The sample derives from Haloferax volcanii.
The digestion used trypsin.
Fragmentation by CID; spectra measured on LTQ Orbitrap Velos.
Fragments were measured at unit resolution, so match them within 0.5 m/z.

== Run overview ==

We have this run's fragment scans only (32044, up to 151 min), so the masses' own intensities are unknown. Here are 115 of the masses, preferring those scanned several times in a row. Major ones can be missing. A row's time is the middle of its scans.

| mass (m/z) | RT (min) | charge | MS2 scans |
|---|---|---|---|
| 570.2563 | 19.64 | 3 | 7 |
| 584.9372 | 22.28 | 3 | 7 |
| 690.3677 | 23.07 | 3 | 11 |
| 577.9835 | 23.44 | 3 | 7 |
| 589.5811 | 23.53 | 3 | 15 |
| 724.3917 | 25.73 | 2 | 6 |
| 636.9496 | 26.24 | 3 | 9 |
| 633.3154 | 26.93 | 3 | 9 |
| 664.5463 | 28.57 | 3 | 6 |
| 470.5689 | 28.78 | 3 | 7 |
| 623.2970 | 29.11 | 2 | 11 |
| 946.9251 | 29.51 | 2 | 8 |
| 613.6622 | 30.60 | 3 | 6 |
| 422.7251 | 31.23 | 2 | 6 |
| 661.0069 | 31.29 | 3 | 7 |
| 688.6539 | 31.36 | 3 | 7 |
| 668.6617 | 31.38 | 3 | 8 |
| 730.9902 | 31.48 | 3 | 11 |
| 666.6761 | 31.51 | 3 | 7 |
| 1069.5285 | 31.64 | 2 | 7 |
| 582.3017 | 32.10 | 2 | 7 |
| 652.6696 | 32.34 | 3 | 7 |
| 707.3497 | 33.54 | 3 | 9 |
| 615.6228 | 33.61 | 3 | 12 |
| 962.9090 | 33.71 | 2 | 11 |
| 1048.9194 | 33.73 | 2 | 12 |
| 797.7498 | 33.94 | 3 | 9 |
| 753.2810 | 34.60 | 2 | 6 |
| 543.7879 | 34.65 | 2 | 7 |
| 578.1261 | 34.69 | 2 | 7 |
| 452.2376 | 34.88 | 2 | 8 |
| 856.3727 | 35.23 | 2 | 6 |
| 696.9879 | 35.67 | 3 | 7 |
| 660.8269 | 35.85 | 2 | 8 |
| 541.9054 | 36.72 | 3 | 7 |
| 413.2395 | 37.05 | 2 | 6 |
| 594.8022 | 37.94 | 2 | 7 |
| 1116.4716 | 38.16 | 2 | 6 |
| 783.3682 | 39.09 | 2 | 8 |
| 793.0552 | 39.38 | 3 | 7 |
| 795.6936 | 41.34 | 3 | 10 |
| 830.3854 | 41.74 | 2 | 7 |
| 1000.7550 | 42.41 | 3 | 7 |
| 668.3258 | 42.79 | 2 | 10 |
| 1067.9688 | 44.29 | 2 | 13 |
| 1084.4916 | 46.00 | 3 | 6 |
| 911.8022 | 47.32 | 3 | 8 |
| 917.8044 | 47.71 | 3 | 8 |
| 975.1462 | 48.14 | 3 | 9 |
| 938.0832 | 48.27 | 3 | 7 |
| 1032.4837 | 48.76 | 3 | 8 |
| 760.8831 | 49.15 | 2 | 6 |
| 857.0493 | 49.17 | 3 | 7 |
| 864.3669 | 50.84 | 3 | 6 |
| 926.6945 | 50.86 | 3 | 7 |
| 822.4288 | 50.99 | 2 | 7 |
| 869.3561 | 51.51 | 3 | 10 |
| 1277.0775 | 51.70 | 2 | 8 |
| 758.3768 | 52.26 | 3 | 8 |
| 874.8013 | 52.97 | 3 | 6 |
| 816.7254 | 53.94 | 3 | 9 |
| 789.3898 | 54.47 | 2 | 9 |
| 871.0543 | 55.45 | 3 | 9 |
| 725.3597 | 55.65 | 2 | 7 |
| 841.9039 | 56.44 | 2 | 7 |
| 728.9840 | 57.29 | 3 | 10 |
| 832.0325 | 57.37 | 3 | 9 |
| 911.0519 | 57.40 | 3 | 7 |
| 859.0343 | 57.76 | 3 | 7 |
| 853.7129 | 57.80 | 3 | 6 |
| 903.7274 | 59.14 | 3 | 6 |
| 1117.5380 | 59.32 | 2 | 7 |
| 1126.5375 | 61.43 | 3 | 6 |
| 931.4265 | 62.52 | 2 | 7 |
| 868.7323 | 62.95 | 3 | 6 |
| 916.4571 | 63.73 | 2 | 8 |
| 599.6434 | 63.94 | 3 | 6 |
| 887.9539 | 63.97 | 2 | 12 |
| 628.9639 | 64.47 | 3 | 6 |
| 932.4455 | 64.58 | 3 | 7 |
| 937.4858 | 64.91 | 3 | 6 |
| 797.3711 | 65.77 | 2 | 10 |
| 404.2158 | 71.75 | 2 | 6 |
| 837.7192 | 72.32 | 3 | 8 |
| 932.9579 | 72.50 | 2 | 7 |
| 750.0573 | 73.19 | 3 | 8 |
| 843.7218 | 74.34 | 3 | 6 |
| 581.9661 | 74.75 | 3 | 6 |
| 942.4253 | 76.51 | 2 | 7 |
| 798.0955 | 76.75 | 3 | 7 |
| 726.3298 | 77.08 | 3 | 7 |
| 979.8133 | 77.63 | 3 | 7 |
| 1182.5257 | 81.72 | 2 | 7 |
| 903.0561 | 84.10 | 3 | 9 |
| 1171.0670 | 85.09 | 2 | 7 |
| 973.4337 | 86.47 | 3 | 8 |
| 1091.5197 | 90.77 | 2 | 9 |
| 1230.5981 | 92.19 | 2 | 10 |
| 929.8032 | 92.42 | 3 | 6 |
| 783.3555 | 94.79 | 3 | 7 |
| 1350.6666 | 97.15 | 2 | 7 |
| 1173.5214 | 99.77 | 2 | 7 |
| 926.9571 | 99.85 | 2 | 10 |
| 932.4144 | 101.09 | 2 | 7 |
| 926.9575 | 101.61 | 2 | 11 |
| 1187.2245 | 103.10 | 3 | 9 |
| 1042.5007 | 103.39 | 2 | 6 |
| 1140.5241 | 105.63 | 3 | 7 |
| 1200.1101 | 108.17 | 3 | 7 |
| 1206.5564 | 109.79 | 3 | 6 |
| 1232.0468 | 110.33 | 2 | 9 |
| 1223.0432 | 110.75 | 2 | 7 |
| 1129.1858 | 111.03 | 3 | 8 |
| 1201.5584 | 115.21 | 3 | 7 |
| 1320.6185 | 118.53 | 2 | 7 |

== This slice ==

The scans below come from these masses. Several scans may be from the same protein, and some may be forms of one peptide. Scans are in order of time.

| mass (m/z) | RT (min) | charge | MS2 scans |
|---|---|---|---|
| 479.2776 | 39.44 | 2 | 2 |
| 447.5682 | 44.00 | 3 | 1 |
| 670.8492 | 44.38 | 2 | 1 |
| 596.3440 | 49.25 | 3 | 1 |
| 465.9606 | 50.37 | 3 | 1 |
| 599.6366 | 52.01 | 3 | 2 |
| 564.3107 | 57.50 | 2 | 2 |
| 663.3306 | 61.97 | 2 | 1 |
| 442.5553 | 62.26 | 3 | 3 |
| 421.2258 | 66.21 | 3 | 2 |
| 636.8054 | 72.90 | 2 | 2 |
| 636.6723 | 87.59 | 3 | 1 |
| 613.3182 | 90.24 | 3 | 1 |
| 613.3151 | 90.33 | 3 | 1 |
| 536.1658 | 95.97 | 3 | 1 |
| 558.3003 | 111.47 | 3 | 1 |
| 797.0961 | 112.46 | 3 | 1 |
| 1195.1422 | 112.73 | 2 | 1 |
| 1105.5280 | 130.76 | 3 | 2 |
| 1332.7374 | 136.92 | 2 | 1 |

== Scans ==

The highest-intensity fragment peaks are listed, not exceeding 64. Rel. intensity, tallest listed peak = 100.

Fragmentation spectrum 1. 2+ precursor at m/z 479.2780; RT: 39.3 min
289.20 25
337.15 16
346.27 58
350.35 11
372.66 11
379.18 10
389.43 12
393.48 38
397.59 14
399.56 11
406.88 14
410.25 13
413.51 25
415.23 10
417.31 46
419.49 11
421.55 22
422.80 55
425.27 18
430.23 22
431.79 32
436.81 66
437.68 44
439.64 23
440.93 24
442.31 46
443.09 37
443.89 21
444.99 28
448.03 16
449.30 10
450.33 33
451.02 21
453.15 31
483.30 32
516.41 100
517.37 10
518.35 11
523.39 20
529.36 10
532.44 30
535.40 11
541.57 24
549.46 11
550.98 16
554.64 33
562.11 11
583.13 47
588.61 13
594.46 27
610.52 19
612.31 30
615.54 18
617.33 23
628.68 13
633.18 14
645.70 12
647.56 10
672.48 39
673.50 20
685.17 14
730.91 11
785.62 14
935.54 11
Ranked matches:
1. ATIGVVAGGGR - very high
Ion assignments:
y6+ 516.41
y4+ 346.27
y5+ 417.31
b5+ 442.31
y8+ 672.48
y9++ 393.48
b7+ 612.31
b7-H2O+ 594.46
y3+ 289.20
b6-H2O+ 523.39
y8+ iso1 673.50
y7+ 615.54
y9+ 785.62
y6+ iso1 517.37

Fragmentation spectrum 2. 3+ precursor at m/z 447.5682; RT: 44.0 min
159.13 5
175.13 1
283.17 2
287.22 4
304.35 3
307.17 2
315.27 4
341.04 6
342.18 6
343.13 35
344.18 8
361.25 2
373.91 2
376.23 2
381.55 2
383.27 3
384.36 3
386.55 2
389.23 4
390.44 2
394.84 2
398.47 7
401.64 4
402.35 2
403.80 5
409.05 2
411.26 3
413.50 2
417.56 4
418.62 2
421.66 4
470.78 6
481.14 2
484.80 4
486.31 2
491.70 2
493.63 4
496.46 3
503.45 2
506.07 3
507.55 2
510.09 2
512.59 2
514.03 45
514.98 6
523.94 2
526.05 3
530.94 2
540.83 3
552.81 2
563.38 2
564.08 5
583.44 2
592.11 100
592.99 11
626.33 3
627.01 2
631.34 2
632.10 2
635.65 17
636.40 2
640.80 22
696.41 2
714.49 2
Ranked matches:
1. ASGVSAQLLSHDR - very high
Ion assignments:
y11++ 592.11
y9++ or y4+ 514.03
y9+++ 343.13
y12++ 635.65
b2+ 159.13
b4+ 315.27
b5+ 402.35
y10++ 563.38

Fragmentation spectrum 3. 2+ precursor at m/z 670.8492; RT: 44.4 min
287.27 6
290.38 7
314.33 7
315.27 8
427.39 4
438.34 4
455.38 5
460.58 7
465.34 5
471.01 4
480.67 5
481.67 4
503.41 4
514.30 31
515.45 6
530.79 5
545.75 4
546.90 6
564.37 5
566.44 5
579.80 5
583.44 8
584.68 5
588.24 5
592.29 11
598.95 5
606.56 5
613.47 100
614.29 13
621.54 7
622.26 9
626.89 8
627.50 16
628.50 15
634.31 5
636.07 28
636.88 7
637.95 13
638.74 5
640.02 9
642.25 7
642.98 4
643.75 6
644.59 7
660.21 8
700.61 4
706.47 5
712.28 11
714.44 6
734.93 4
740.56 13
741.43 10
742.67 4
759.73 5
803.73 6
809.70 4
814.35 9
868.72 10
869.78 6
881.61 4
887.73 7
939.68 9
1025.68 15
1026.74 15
Ranked matches:
1. ASGVSAQLLSHDR - very high
Ion assignments:
y4+ 514.30
y5+ 627.50
y6+ 740.56
y11++ 592.29
y7+ 868.72
y8+ 939.68
b7-H2O+ 583.44
b4+ 315.27
y2+ 290.38
a4+ 287.27
y7+ iso1 869.78
b8+ 714.44
y4+ iso1 515.45
b6-H2O+ 455.38
b9-H2O+ 809.70
y3+ 427.39

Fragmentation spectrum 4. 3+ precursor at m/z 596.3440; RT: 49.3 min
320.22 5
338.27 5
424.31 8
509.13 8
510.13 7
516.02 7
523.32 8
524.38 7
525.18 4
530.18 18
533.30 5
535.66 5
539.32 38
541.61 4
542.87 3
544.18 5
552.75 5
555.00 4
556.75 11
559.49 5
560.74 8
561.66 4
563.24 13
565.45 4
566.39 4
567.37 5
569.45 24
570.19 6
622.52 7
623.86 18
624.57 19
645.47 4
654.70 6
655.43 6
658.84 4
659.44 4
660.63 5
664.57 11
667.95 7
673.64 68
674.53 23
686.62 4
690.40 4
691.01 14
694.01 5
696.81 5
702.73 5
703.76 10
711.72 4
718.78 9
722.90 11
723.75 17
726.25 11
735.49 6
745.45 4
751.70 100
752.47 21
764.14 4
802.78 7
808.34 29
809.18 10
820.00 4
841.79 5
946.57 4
Ranked matches:
1. ATIGVVAGGGRTEKPFVK - high
Ion assignments:
y15++ 751.70
y13++ 673.64
y16+++ 539.32
y16++ 808.34
y12++ 623.86
y14++ 722.90
b9+ 726.25
y13-H2O++ 664.57

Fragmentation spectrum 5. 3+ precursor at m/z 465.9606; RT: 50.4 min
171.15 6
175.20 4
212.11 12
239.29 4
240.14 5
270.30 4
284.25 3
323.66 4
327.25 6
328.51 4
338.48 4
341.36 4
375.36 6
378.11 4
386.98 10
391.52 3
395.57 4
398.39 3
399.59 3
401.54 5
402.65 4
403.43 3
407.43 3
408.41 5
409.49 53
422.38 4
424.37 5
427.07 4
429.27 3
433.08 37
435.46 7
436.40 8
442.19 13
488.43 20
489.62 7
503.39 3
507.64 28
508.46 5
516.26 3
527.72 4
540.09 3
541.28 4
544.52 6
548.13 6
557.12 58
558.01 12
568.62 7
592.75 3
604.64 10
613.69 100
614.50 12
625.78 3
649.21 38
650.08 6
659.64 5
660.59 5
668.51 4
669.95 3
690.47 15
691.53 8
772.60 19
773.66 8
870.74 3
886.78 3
Ranked matches:
1. VAIVKLPSGEVKR - very high
Ion assignments:
y11++ 613.69
y10++ 557.12
y11+++ 409.49
y12++ 649.21
y12+++ or b9++ 433.08
y9++ 507.64
y7+ 772.60
y11-H2O++ 604.64
y7++ 386.98
y7+ iso1 773.66
b2+ 171.15
y1+ 175.20
b3+ 284.25

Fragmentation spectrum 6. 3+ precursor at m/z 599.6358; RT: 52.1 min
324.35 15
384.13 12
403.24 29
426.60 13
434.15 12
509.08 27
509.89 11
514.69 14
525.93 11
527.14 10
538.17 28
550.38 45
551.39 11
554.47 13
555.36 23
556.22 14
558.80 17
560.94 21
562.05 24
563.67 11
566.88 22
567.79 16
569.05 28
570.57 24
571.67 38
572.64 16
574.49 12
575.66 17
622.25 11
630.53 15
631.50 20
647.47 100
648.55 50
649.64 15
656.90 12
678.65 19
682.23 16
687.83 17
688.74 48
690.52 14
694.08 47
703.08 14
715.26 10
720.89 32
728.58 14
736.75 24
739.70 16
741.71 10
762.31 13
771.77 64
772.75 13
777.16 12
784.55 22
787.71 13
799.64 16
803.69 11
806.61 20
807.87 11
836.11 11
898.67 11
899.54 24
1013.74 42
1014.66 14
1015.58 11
Ranked matches:
1. VRGVAMNAVDHPFGGGGR - high
Ion assignments:
y7+ 647.47
y16++ 771.77
y7+ iso1 648.55
y6+ 550.38
b10+ 1013.74
y5+ 403.24
y9+ 899.54
y8+ 784.55
b8+ 799.64
b10+ iso1 1014.66
b7+ 728.58
b9+ 898.67
y6+ iso1 551.39

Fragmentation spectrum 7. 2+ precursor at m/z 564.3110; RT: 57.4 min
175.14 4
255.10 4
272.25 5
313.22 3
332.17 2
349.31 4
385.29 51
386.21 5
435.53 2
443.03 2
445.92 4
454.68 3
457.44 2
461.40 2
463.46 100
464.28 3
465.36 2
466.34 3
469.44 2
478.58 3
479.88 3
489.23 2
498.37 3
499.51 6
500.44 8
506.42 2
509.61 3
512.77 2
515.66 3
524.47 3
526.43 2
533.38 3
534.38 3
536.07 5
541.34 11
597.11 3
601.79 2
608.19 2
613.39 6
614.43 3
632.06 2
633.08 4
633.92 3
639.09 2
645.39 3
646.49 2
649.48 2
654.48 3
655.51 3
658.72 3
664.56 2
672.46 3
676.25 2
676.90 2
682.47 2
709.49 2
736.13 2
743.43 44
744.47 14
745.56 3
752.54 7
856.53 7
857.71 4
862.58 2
Ranked matches:
1. SDGVRLDIPR - high
Ion assignments:
y8++ 463.46
y3+ 385.29
b7+ 743.43
b7+ iso1 744.47
y4+ 500.44
y6-NH3+ 752.54
b8+ 856.53
y5+ 613.39
y3+ iso1 386.21
y2+ 272.25
b8+ iso1 857.71
y5+ iso1 614.43
b5-NH3+ 498.37

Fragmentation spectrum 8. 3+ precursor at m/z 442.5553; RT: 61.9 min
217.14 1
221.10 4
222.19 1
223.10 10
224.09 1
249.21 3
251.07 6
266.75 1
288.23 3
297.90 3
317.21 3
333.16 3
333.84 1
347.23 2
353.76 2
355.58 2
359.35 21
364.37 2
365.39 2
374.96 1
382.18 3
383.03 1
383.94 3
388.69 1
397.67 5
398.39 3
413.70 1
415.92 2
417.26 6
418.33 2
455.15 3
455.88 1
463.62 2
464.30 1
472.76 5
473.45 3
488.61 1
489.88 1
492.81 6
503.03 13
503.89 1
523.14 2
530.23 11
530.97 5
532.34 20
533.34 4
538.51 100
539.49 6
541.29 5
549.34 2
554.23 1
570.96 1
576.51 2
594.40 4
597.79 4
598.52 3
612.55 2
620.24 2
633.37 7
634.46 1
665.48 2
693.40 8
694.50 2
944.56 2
Ranked matches:
1. MIHPDVTDELR - very high
Ion assignments:
y4+ 532.34
b6+ 693.40
y5+ 633.37
y3+ 417.26
b7++ 397.67
y8++ 472.76
y9++ 541.29
y4+ iso1 533.34
b5+ 594.40
y10++ 597.79
y5++ 317.21
y2+ 288.23
b3+ 382.18
b5++ 297.90
y3+ iso1 418.33
b6+ iso1 694.50
y5+ iso1 634.46

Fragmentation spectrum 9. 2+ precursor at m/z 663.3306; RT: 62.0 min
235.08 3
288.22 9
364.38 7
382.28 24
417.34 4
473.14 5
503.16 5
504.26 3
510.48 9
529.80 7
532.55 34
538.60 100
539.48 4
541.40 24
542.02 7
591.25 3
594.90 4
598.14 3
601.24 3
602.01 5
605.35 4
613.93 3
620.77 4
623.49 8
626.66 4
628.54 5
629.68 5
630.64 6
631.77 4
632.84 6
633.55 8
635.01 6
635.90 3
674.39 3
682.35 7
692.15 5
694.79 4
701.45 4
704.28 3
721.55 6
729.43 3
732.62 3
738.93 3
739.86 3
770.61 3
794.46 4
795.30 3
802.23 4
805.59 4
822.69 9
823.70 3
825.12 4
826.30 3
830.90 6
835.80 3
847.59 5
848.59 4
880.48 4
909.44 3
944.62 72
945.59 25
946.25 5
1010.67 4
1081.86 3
The same neutral mass as scan 8, in a different charge state and at about the same time. The peaks in common include scan 8's b3+, y2+, y3+, y4+, y5+ and y9++.
Ranked matches:
1. MIHPDVTDELR - very high
Ion assignments:
y8+ 944.62
y4+ 532.55
y8+ iso1 945.59
y9++ 541.40
b3+ 382.28
y2+ 288.22
y5+ 633.55
b3-H2O+ 364.38
y7+ 847.59
b7+ 794.46
y3+ 417.34
b8+ 909.44
y6+ 732.62
b7+ iso1 795.30

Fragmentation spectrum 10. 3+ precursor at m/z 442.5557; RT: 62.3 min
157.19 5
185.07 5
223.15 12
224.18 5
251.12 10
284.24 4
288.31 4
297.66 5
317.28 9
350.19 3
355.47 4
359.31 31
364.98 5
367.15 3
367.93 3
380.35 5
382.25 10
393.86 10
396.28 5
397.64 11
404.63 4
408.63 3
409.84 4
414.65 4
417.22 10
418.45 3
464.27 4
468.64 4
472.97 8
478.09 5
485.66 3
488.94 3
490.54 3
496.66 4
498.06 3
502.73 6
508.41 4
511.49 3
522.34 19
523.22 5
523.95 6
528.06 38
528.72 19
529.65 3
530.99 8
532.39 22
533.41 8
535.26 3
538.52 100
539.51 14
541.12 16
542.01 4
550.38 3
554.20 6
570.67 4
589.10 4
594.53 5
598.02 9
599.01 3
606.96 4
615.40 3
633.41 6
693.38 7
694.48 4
The same precursor as scan 8 and at about the same time. Recurring here: scan 8's b7++, y2+, y3+, y4+, y5+, y5++, y8++ and y10++.
Ranked matches:
1. MIHPDVTDELR - very high
Ion assignments:
y4+ 532.39
b7++ 397.64
y3+ 417.22
b3+ 382.25
y5++ 317.28
y10++ 598.02
y8++ 472.97
y4+ iso1 533.41
b6+ 693.38
y5+ 633.41
y1-H2O+ 157.19
b6+ iso1 694.48
y2+ 288.31

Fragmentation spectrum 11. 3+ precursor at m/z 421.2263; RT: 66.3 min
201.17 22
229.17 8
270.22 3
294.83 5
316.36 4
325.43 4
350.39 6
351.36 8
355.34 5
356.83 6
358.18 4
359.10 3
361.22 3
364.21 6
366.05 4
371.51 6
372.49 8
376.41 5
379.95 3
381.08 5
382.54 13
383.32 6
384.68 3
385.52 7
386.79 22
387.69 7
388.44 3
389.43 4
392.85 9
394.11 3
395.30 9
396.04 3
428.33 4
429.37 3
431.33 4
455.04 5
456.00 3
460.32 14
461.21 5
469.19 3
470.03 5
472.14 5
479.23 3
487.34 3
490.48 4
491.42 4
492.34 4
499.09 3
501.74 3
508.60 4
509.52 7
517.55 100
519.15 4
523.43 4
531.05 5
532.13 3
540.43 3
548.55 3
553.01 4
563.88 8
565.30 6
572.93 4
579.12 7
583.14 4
Ranked matches:
1. DLNFALEGRAR - very high
Ion assignments:
y9++ 517.55
a2+ 201.17
y7++ 386.79
y8++ 460.32

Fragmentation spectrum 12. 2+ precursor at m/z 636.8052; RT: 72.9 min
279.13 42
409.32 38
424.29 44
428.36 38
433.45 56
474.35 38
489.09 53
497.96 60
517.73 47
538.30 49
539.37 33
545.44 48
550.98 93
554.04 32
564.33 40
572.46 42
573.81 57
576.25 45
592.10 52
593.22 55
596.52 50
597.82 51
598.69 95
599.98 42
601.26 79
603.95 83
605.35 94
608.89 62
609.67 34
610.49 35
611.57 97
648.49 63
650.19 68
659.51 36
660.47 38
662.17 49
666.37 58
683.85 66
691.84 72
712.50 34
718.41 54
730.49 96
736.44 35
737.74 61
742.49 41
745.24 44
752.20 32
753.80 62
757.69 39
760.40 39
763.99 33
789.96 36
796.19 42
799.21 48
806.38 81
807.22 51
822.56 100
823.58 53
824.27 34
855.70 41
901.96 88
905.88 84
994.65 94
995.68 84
Ranked matches:
1. FMTAYNALDAR - high
Ion assignments:
y7+ 822.56
y9+ 994.65
y7+ iso1 823.58
b7+ 799.21
y5+ 545.44
b2+ 279.13
y4+ 474.35
y6+ 659.51

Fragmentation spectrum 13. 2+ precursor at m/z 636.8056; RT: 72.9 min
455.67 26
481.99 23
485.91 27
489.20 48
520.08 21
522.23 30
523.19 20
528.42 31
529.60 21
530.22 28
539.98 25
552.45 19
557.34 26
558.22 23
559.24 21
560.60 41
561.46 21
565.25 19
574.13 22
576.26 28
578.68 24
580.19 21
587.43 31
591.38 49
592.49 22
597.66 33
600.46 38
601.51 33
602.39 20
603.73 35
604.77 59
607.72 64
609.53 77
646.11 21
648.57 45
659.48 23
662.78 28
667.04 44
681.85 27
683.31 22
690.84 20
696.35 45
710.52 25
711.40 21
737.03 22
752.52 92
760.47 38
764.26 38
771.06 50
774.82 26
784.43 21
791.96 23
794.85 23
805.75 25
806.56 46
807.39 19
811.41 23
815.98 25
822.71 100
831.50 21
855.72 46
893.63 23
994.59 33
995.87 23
Ranked matches:
1. FMTAYNALDAR - high
Ion assignments:
y9+ 994.59
y6+ 659.48
y8+ 893.63

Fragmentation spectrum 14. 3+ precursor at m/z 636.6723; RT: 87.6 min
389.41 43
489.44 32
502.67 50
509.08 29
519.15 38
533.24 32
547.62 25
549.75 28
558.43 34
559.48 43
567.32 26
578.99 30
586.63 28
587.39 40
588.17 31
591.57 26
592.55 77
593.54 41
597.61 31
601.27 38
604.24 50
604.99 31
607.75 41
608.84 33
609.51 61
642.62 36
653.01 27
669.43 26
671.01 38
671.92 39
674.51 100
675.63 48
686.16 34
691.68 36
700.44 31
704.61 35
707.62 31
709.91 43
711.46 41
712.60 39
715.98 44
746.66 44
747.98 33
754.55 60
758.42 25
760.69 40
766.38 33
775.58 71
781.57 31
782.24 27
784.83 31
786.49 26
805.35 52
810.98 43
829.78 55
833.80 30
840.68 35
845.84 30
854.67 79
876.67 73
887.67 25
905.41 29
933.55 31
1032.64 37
Ranked matches:
1. VTADDKGVFVTTDGLTLR - very high
Ion assignments:
y6+ 674.51
y16++ 854.67
y8+ 876.67
y7+ 775.58
y5+ 559.48
y3+ 389.41
b16++ 810.98
b15++ 760.69
b10+ 1032.64
b9+ 933.55
y17++ 905.41
b8+ 786.49
b7-H2O+ 669.43
b11++ 567.32

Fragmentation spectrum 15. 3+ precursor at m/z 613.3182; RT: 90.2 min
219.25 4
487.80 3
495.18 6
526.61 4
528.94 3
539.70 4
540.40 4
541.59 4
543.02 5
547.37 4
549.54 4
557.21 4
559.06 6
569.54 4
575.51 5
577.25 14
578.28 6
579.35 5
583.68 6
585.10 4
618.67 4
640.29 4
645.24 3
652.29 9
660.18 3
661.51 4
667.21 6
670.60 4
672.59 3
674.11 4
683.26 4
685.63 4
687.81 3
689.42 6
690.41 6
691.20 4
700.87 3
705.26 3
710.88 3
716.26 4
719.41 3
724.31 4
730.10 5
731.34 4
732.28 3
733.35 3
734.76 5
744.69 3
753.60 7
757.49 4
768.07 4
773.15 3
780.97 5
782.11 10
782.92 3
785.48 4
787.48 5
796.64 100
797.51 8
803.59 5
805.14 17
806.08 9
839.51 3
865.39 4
Ranked matches:
1. FVSGMREEVIDSLVEK - high
Ion assignments:
y14++ 796.64
b14++ 782.11
y5+ 575.51
y7+ 803.59

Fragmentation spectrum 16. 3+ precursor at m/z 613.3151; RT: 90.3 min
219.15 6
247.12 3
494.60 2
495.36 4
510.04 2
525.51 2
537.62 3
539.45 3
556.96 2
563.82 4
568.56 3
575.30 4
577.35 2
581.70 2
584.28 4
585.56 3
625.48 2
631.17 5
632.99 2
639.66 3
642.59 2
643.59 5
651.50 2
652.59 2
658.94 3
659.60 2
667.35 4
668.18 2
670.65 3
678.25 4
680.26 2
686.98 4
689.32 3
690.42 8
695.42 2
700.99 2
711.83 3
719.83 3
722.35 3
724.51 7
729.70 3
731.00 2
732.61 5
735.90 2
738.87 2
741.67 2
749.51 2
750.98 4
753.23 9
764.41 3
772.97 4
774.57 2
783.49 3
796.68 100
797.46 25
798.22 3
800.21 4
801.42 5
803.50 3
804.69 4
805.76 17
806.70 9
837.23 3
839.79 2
The same precursor as scan 15 and at about the same time. Shared peaks include that scan's y5+, y7+ and y14++.
Ranked matches:
1. FVSGMREEVIDSLVEK - very high
Ion assignments:
y14++ 796.68
y13++ 753.23
y6+ 690.42
b6+ 678.25
y5+ 575.30
b2+ 247.12
y7+ 803.50

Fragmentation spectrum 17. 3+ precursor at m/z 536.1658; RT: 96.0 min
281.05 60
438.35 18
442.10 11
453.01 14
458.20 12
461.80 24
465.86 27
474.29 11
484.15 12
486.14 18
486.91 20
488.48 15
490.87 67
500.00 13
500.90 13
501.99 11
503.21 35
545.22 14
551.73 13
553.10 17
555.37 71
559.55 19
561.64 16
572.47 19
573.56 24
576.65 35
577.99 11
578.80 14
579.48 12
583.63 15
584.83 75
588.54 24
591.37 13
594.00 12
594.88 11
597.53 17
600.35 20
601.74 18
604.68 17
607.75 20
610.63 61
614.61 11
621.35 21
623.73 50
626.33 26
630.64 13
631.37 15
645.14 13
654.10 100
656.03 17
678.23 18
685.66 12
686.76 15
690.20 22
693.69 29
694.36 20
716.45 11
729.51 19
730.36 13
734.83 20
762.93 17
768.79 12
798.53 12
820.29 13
Ranked matches: unidentified

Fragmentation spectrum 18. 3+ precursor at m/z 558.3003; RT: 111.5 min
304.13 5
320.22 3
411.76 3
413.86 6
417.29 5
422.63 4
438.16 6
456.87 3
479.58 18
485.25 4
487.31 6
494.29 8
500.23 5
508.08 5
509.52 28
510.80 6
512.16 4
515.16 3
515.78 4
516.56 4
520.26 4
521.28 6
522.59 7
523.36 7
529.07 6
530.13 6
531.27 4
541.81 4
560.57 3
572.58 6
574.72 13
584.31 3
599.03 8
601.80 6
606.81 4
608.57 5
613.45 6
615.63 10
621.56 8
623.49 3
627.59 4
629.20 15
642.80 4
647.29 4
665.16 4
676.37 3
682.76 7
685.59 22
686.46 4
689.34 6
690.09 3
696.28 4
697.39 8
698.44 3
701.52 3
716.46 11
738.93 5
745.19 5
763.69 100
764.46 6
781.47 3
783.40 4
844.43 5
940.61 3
Ranked matches:
1. RSEELASALGELLRE - very high
Ion assignments:
b14++ 763.69
b14+++ 509.52
b13++ 685.59
b9++ 479.58
b12++ 629.20
y6+ 716.46
b5+ 615.63
y9++ 494.29
b8+ 844.43
y2+ 304.13
y3+ 417.29

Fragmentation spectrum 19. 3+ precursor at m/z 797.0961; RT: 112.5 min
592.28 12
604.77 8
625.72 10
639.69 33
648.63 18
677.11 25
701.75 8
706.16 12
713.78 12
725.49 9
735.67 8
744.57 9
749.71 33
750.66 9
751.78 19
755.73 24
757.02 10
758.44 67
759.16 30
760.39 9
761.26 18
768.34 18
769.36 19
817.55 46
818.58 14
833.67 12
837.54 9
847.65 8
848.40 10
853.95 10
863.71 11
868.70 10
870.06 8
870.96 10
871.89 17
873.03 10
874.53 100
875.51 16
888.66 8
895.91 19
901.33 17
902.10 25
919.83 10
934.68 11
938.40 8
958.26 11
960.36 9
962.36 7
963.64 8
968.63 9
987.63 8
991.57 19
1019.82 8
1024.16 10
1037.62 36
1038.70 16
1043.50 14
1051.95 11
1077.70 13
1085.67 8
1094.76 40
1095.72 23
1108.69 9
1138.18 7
Ranked matches:
1. KVQETGEPVITIGYGPDFAVLR - high
Ion assignments:
y8+ 874.53
b14++ 758.44
y7+ 817.55
y10+ 1094.76
y9+ 1037.62
b14-H2O++ 749.71
b12-H2O++ 639.69
b13++ 677.11
y10+ iso1 1095.72
y14++ 761.26
b12++ 648.63
y9+ iso1 1038.70
y8+ iso1 875.51
y7+ iso1 818.58
b20++ 1051.95
b9+ 968.63
y11++ 604.77

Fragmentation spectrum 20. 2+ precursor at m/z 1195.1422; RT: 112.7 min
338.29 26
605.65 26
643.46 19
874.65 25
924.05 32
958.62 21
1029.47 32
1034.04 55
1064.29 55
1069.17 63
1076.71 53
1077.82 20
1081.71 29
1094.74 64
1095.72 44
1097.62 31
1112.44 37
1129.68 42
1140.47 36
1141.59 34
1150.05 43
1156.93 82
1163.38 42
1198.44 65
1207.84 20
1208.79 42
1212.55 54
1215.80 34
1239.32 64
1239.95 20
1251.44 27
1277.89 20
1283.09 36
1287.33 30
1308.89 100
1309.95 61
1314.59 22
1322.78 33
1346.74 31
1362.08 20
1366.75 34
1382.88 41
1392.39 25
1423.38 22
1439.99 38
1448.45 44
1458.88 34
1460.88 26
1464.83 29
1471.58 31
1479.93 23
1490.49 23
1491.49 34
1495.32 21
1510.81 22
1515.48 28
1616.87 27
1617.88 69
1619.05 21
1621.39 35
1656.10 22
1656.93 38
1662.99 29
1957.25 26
Ranked matches:
1. KVQETGEPVITIGYGPDFAVLR - high
Ion assignments:
y12+ 1308.89
y15+ 1617.88
y10+ 1094.74
y12+ iso1 1309.95
y10+ iso1 1095.72
b10+ 1081.71
y5+ 605.65
b3-H2O+ 338.29
y8+ 874.65
y15+ iso1 1619.05
y11+ 1207.84
b12-H2O+ 1277.89
b6+ 643.46

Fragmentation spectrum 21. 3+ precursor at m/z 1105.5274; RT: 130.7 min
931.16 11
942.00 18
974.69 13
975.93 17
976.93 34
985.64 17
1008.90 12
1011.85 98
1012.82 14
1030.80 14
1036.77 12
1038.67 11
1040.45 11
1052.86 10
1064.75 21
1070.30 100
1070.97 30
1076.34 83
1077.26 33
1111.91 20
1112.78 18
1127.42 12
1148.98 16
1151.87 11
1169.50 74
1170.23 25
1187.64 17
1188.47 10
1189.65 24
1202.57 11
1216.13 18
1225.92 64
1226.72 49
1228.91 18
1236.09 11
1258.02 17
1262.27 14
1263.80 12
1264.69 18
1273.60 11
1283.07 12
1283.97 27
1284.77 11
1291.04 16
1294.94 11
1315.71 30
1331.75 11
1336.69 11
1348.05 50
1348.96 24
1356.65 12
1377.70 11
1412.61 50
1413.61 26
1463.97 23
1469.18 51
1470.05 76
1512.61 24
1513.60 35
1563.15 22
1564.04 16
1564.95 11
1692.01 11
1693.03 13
Ranked matches:
1. FVSGMREEVIDSLVEKMAEADIDEELSTTA - very high
Ion assignments:
b18++ 1011.85
b19++ 1076.34
b21++ 1169.50
b22++ 1225.92
b26++ 1469.18
b25++ 1412.61
b24++ 1348.05
b27++ 1512.61
b20++ 1111.91
b15+ iso1 1693.03
b23++ 1283.07
b11+ 1263.80
b15+ 1692.01

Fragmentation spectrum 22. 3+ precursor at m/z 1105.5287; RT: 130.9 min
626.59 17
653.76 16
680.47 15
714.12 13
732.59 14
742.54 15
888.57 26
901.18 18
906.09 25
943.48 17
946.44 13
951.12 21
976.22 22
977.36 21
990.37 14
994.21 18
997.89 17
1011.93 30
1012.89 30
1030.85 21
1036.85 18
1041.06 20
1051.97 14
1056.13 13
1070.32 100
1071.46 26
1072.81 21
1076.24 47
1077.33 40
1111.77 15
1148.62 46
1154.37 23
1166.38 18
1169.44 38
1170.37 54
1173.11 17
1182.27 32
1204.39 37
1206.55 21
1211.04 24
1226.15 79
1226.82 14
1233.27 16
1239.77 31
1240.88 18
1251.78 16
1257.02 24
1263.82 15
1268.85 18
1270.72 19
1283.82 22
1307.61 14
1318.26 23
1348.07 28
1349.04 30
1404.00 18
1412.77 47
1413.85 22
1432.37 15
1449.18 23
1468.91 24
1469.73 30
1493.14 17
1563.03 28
Same precursor as scan 21 and at about the same time. Shared peaks include that scan's b18++, b19++, b20++, b21++, b24++ and b26++.
Ranked matches:
1. FVSGMREEVIDSLVEKMAEADIDEELSTTA - high
Ion assignments:
b19++ 1076.24
b10+ 1148.62
b21++ 1169.44
b18++ 1011.93
b28++ or b14+ 1563.03
b24++ 1348.07
b26++ 1468.91
b17++ 976.22
b20++ 1111.77
b13++ 732.59

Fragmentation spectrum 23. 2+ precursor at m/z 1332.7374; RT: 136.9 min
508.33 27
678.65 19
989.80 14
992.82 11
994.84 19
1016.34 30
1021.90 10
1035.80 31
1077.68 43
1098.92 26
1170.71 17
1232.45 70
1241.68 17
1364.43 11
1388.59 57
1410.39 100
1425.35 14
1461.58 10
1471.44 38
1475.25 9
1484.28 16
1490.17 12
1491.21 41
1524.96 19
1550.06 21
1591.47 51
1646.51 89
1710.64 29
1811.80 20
Ranked matches: no reliable match

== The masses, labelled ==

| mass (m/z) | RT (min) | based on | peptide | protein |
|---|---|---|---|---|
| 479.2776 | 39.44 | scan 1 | ATIGVVAGGGR | rpl2 |
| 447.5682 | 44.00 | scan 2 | ASGVSAQLLSHDR | rpl2 |
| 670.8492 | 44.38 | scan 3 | ASGVSAQLLSHDR | rpl2 |
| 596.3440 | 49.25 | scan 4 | ATIGVVAGGGRTEKPFVK | rpl2 |
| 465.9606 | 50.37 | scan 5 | VAIVKLPSGEVKR | rpl2 |
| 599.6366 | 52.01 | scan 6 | VRGVAMNAVDHPFGGGGR | rpl2 |
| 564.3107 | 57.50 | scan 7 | SDGVRLDIPR | S1 RNA-binding domain-containing protein (A0A8T5CZ79) |
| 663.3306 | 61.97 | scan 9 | MIHPDVTDELR | S1 RNA-binding domain-containing protein (A0A8T5CZ79) |
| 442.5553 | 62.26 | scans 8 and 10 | MIHPDVTDELR | S1 RNA-binding domain-containing protein (A0A8T5CZ79) |
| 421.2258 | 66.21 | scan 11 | DLNFALEGRAR | S1 RNA-binding domain-containing protein (A0A8T5CZ79) |
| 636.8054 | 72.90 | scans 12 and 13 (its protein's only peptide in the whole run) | FMTAYNALDAR | Alcohol dehydrogenase catalytic domain-containing protein (A0A8T5CRD2) (rests on one peptide) |
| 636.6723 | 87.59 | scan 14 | VTADDKGVFVTTDGLTLR | Uncharacterized protein (A0A558GFJ3) |
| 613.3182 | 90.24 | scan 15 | FVSGMREEVIDSLVEK | S1 RNA-binding domain-containing protein (A0A8T5CZ79) |
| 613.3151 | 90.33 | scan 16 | FVSGMREEVIDSLVEK | S1 RNA-binding domain-containing protein (A0A8T5CZ79) |
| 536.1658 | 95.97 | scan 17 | not assigned | - |
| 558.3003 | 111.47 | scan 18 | RSEELASALGELLRE | Uncharacterized protein (A0A558GFJ3) |
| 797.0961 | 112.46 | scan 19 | KVQETGEPVITIGYGPDFAVLR | S1 RNA-binding domain-containing protein (A0A8T5CZ79) |
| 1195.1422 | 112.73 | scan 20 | KVQETGEPVITIGYGPDFAVLR | S1 RNA-binding domain-containing protein (A0A8T5CZ79) |
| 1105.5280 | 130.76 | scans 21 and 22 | FVSGMREEVIDSLVEKMAEADIDEELSTTA | S1 RNA-binding domain-containing protein (A0A8T5CZ79) |
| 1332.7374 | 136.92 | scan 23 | not assigned | - |

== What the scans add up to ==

- Scans 1, 2, 3, 4, 5 and 6: 5 peptides of Large ribosomal subunit protein uL2 (rpl2, A0A558GB24). These scans cover residues 121-133, 135-147, 154-171 and 189-206 of its 241 residues.
- Scans 7, 8, 9, 10, 11, 15, 16, 19, 20, 21 and 22: 6 peptides of S1 RNA-binding domain-containing protein (JK352_11595, A0A8T5CZ79). These scans cover residues 313-323, 400-410, 546-577 and 609-638 of its 638 residues.
- Scans 14 and 18: 2 peptides of Uncharacterized protein (FQA18_00750, A0A558GFJ3). These scans cover residues 94-126 of its 126 residues.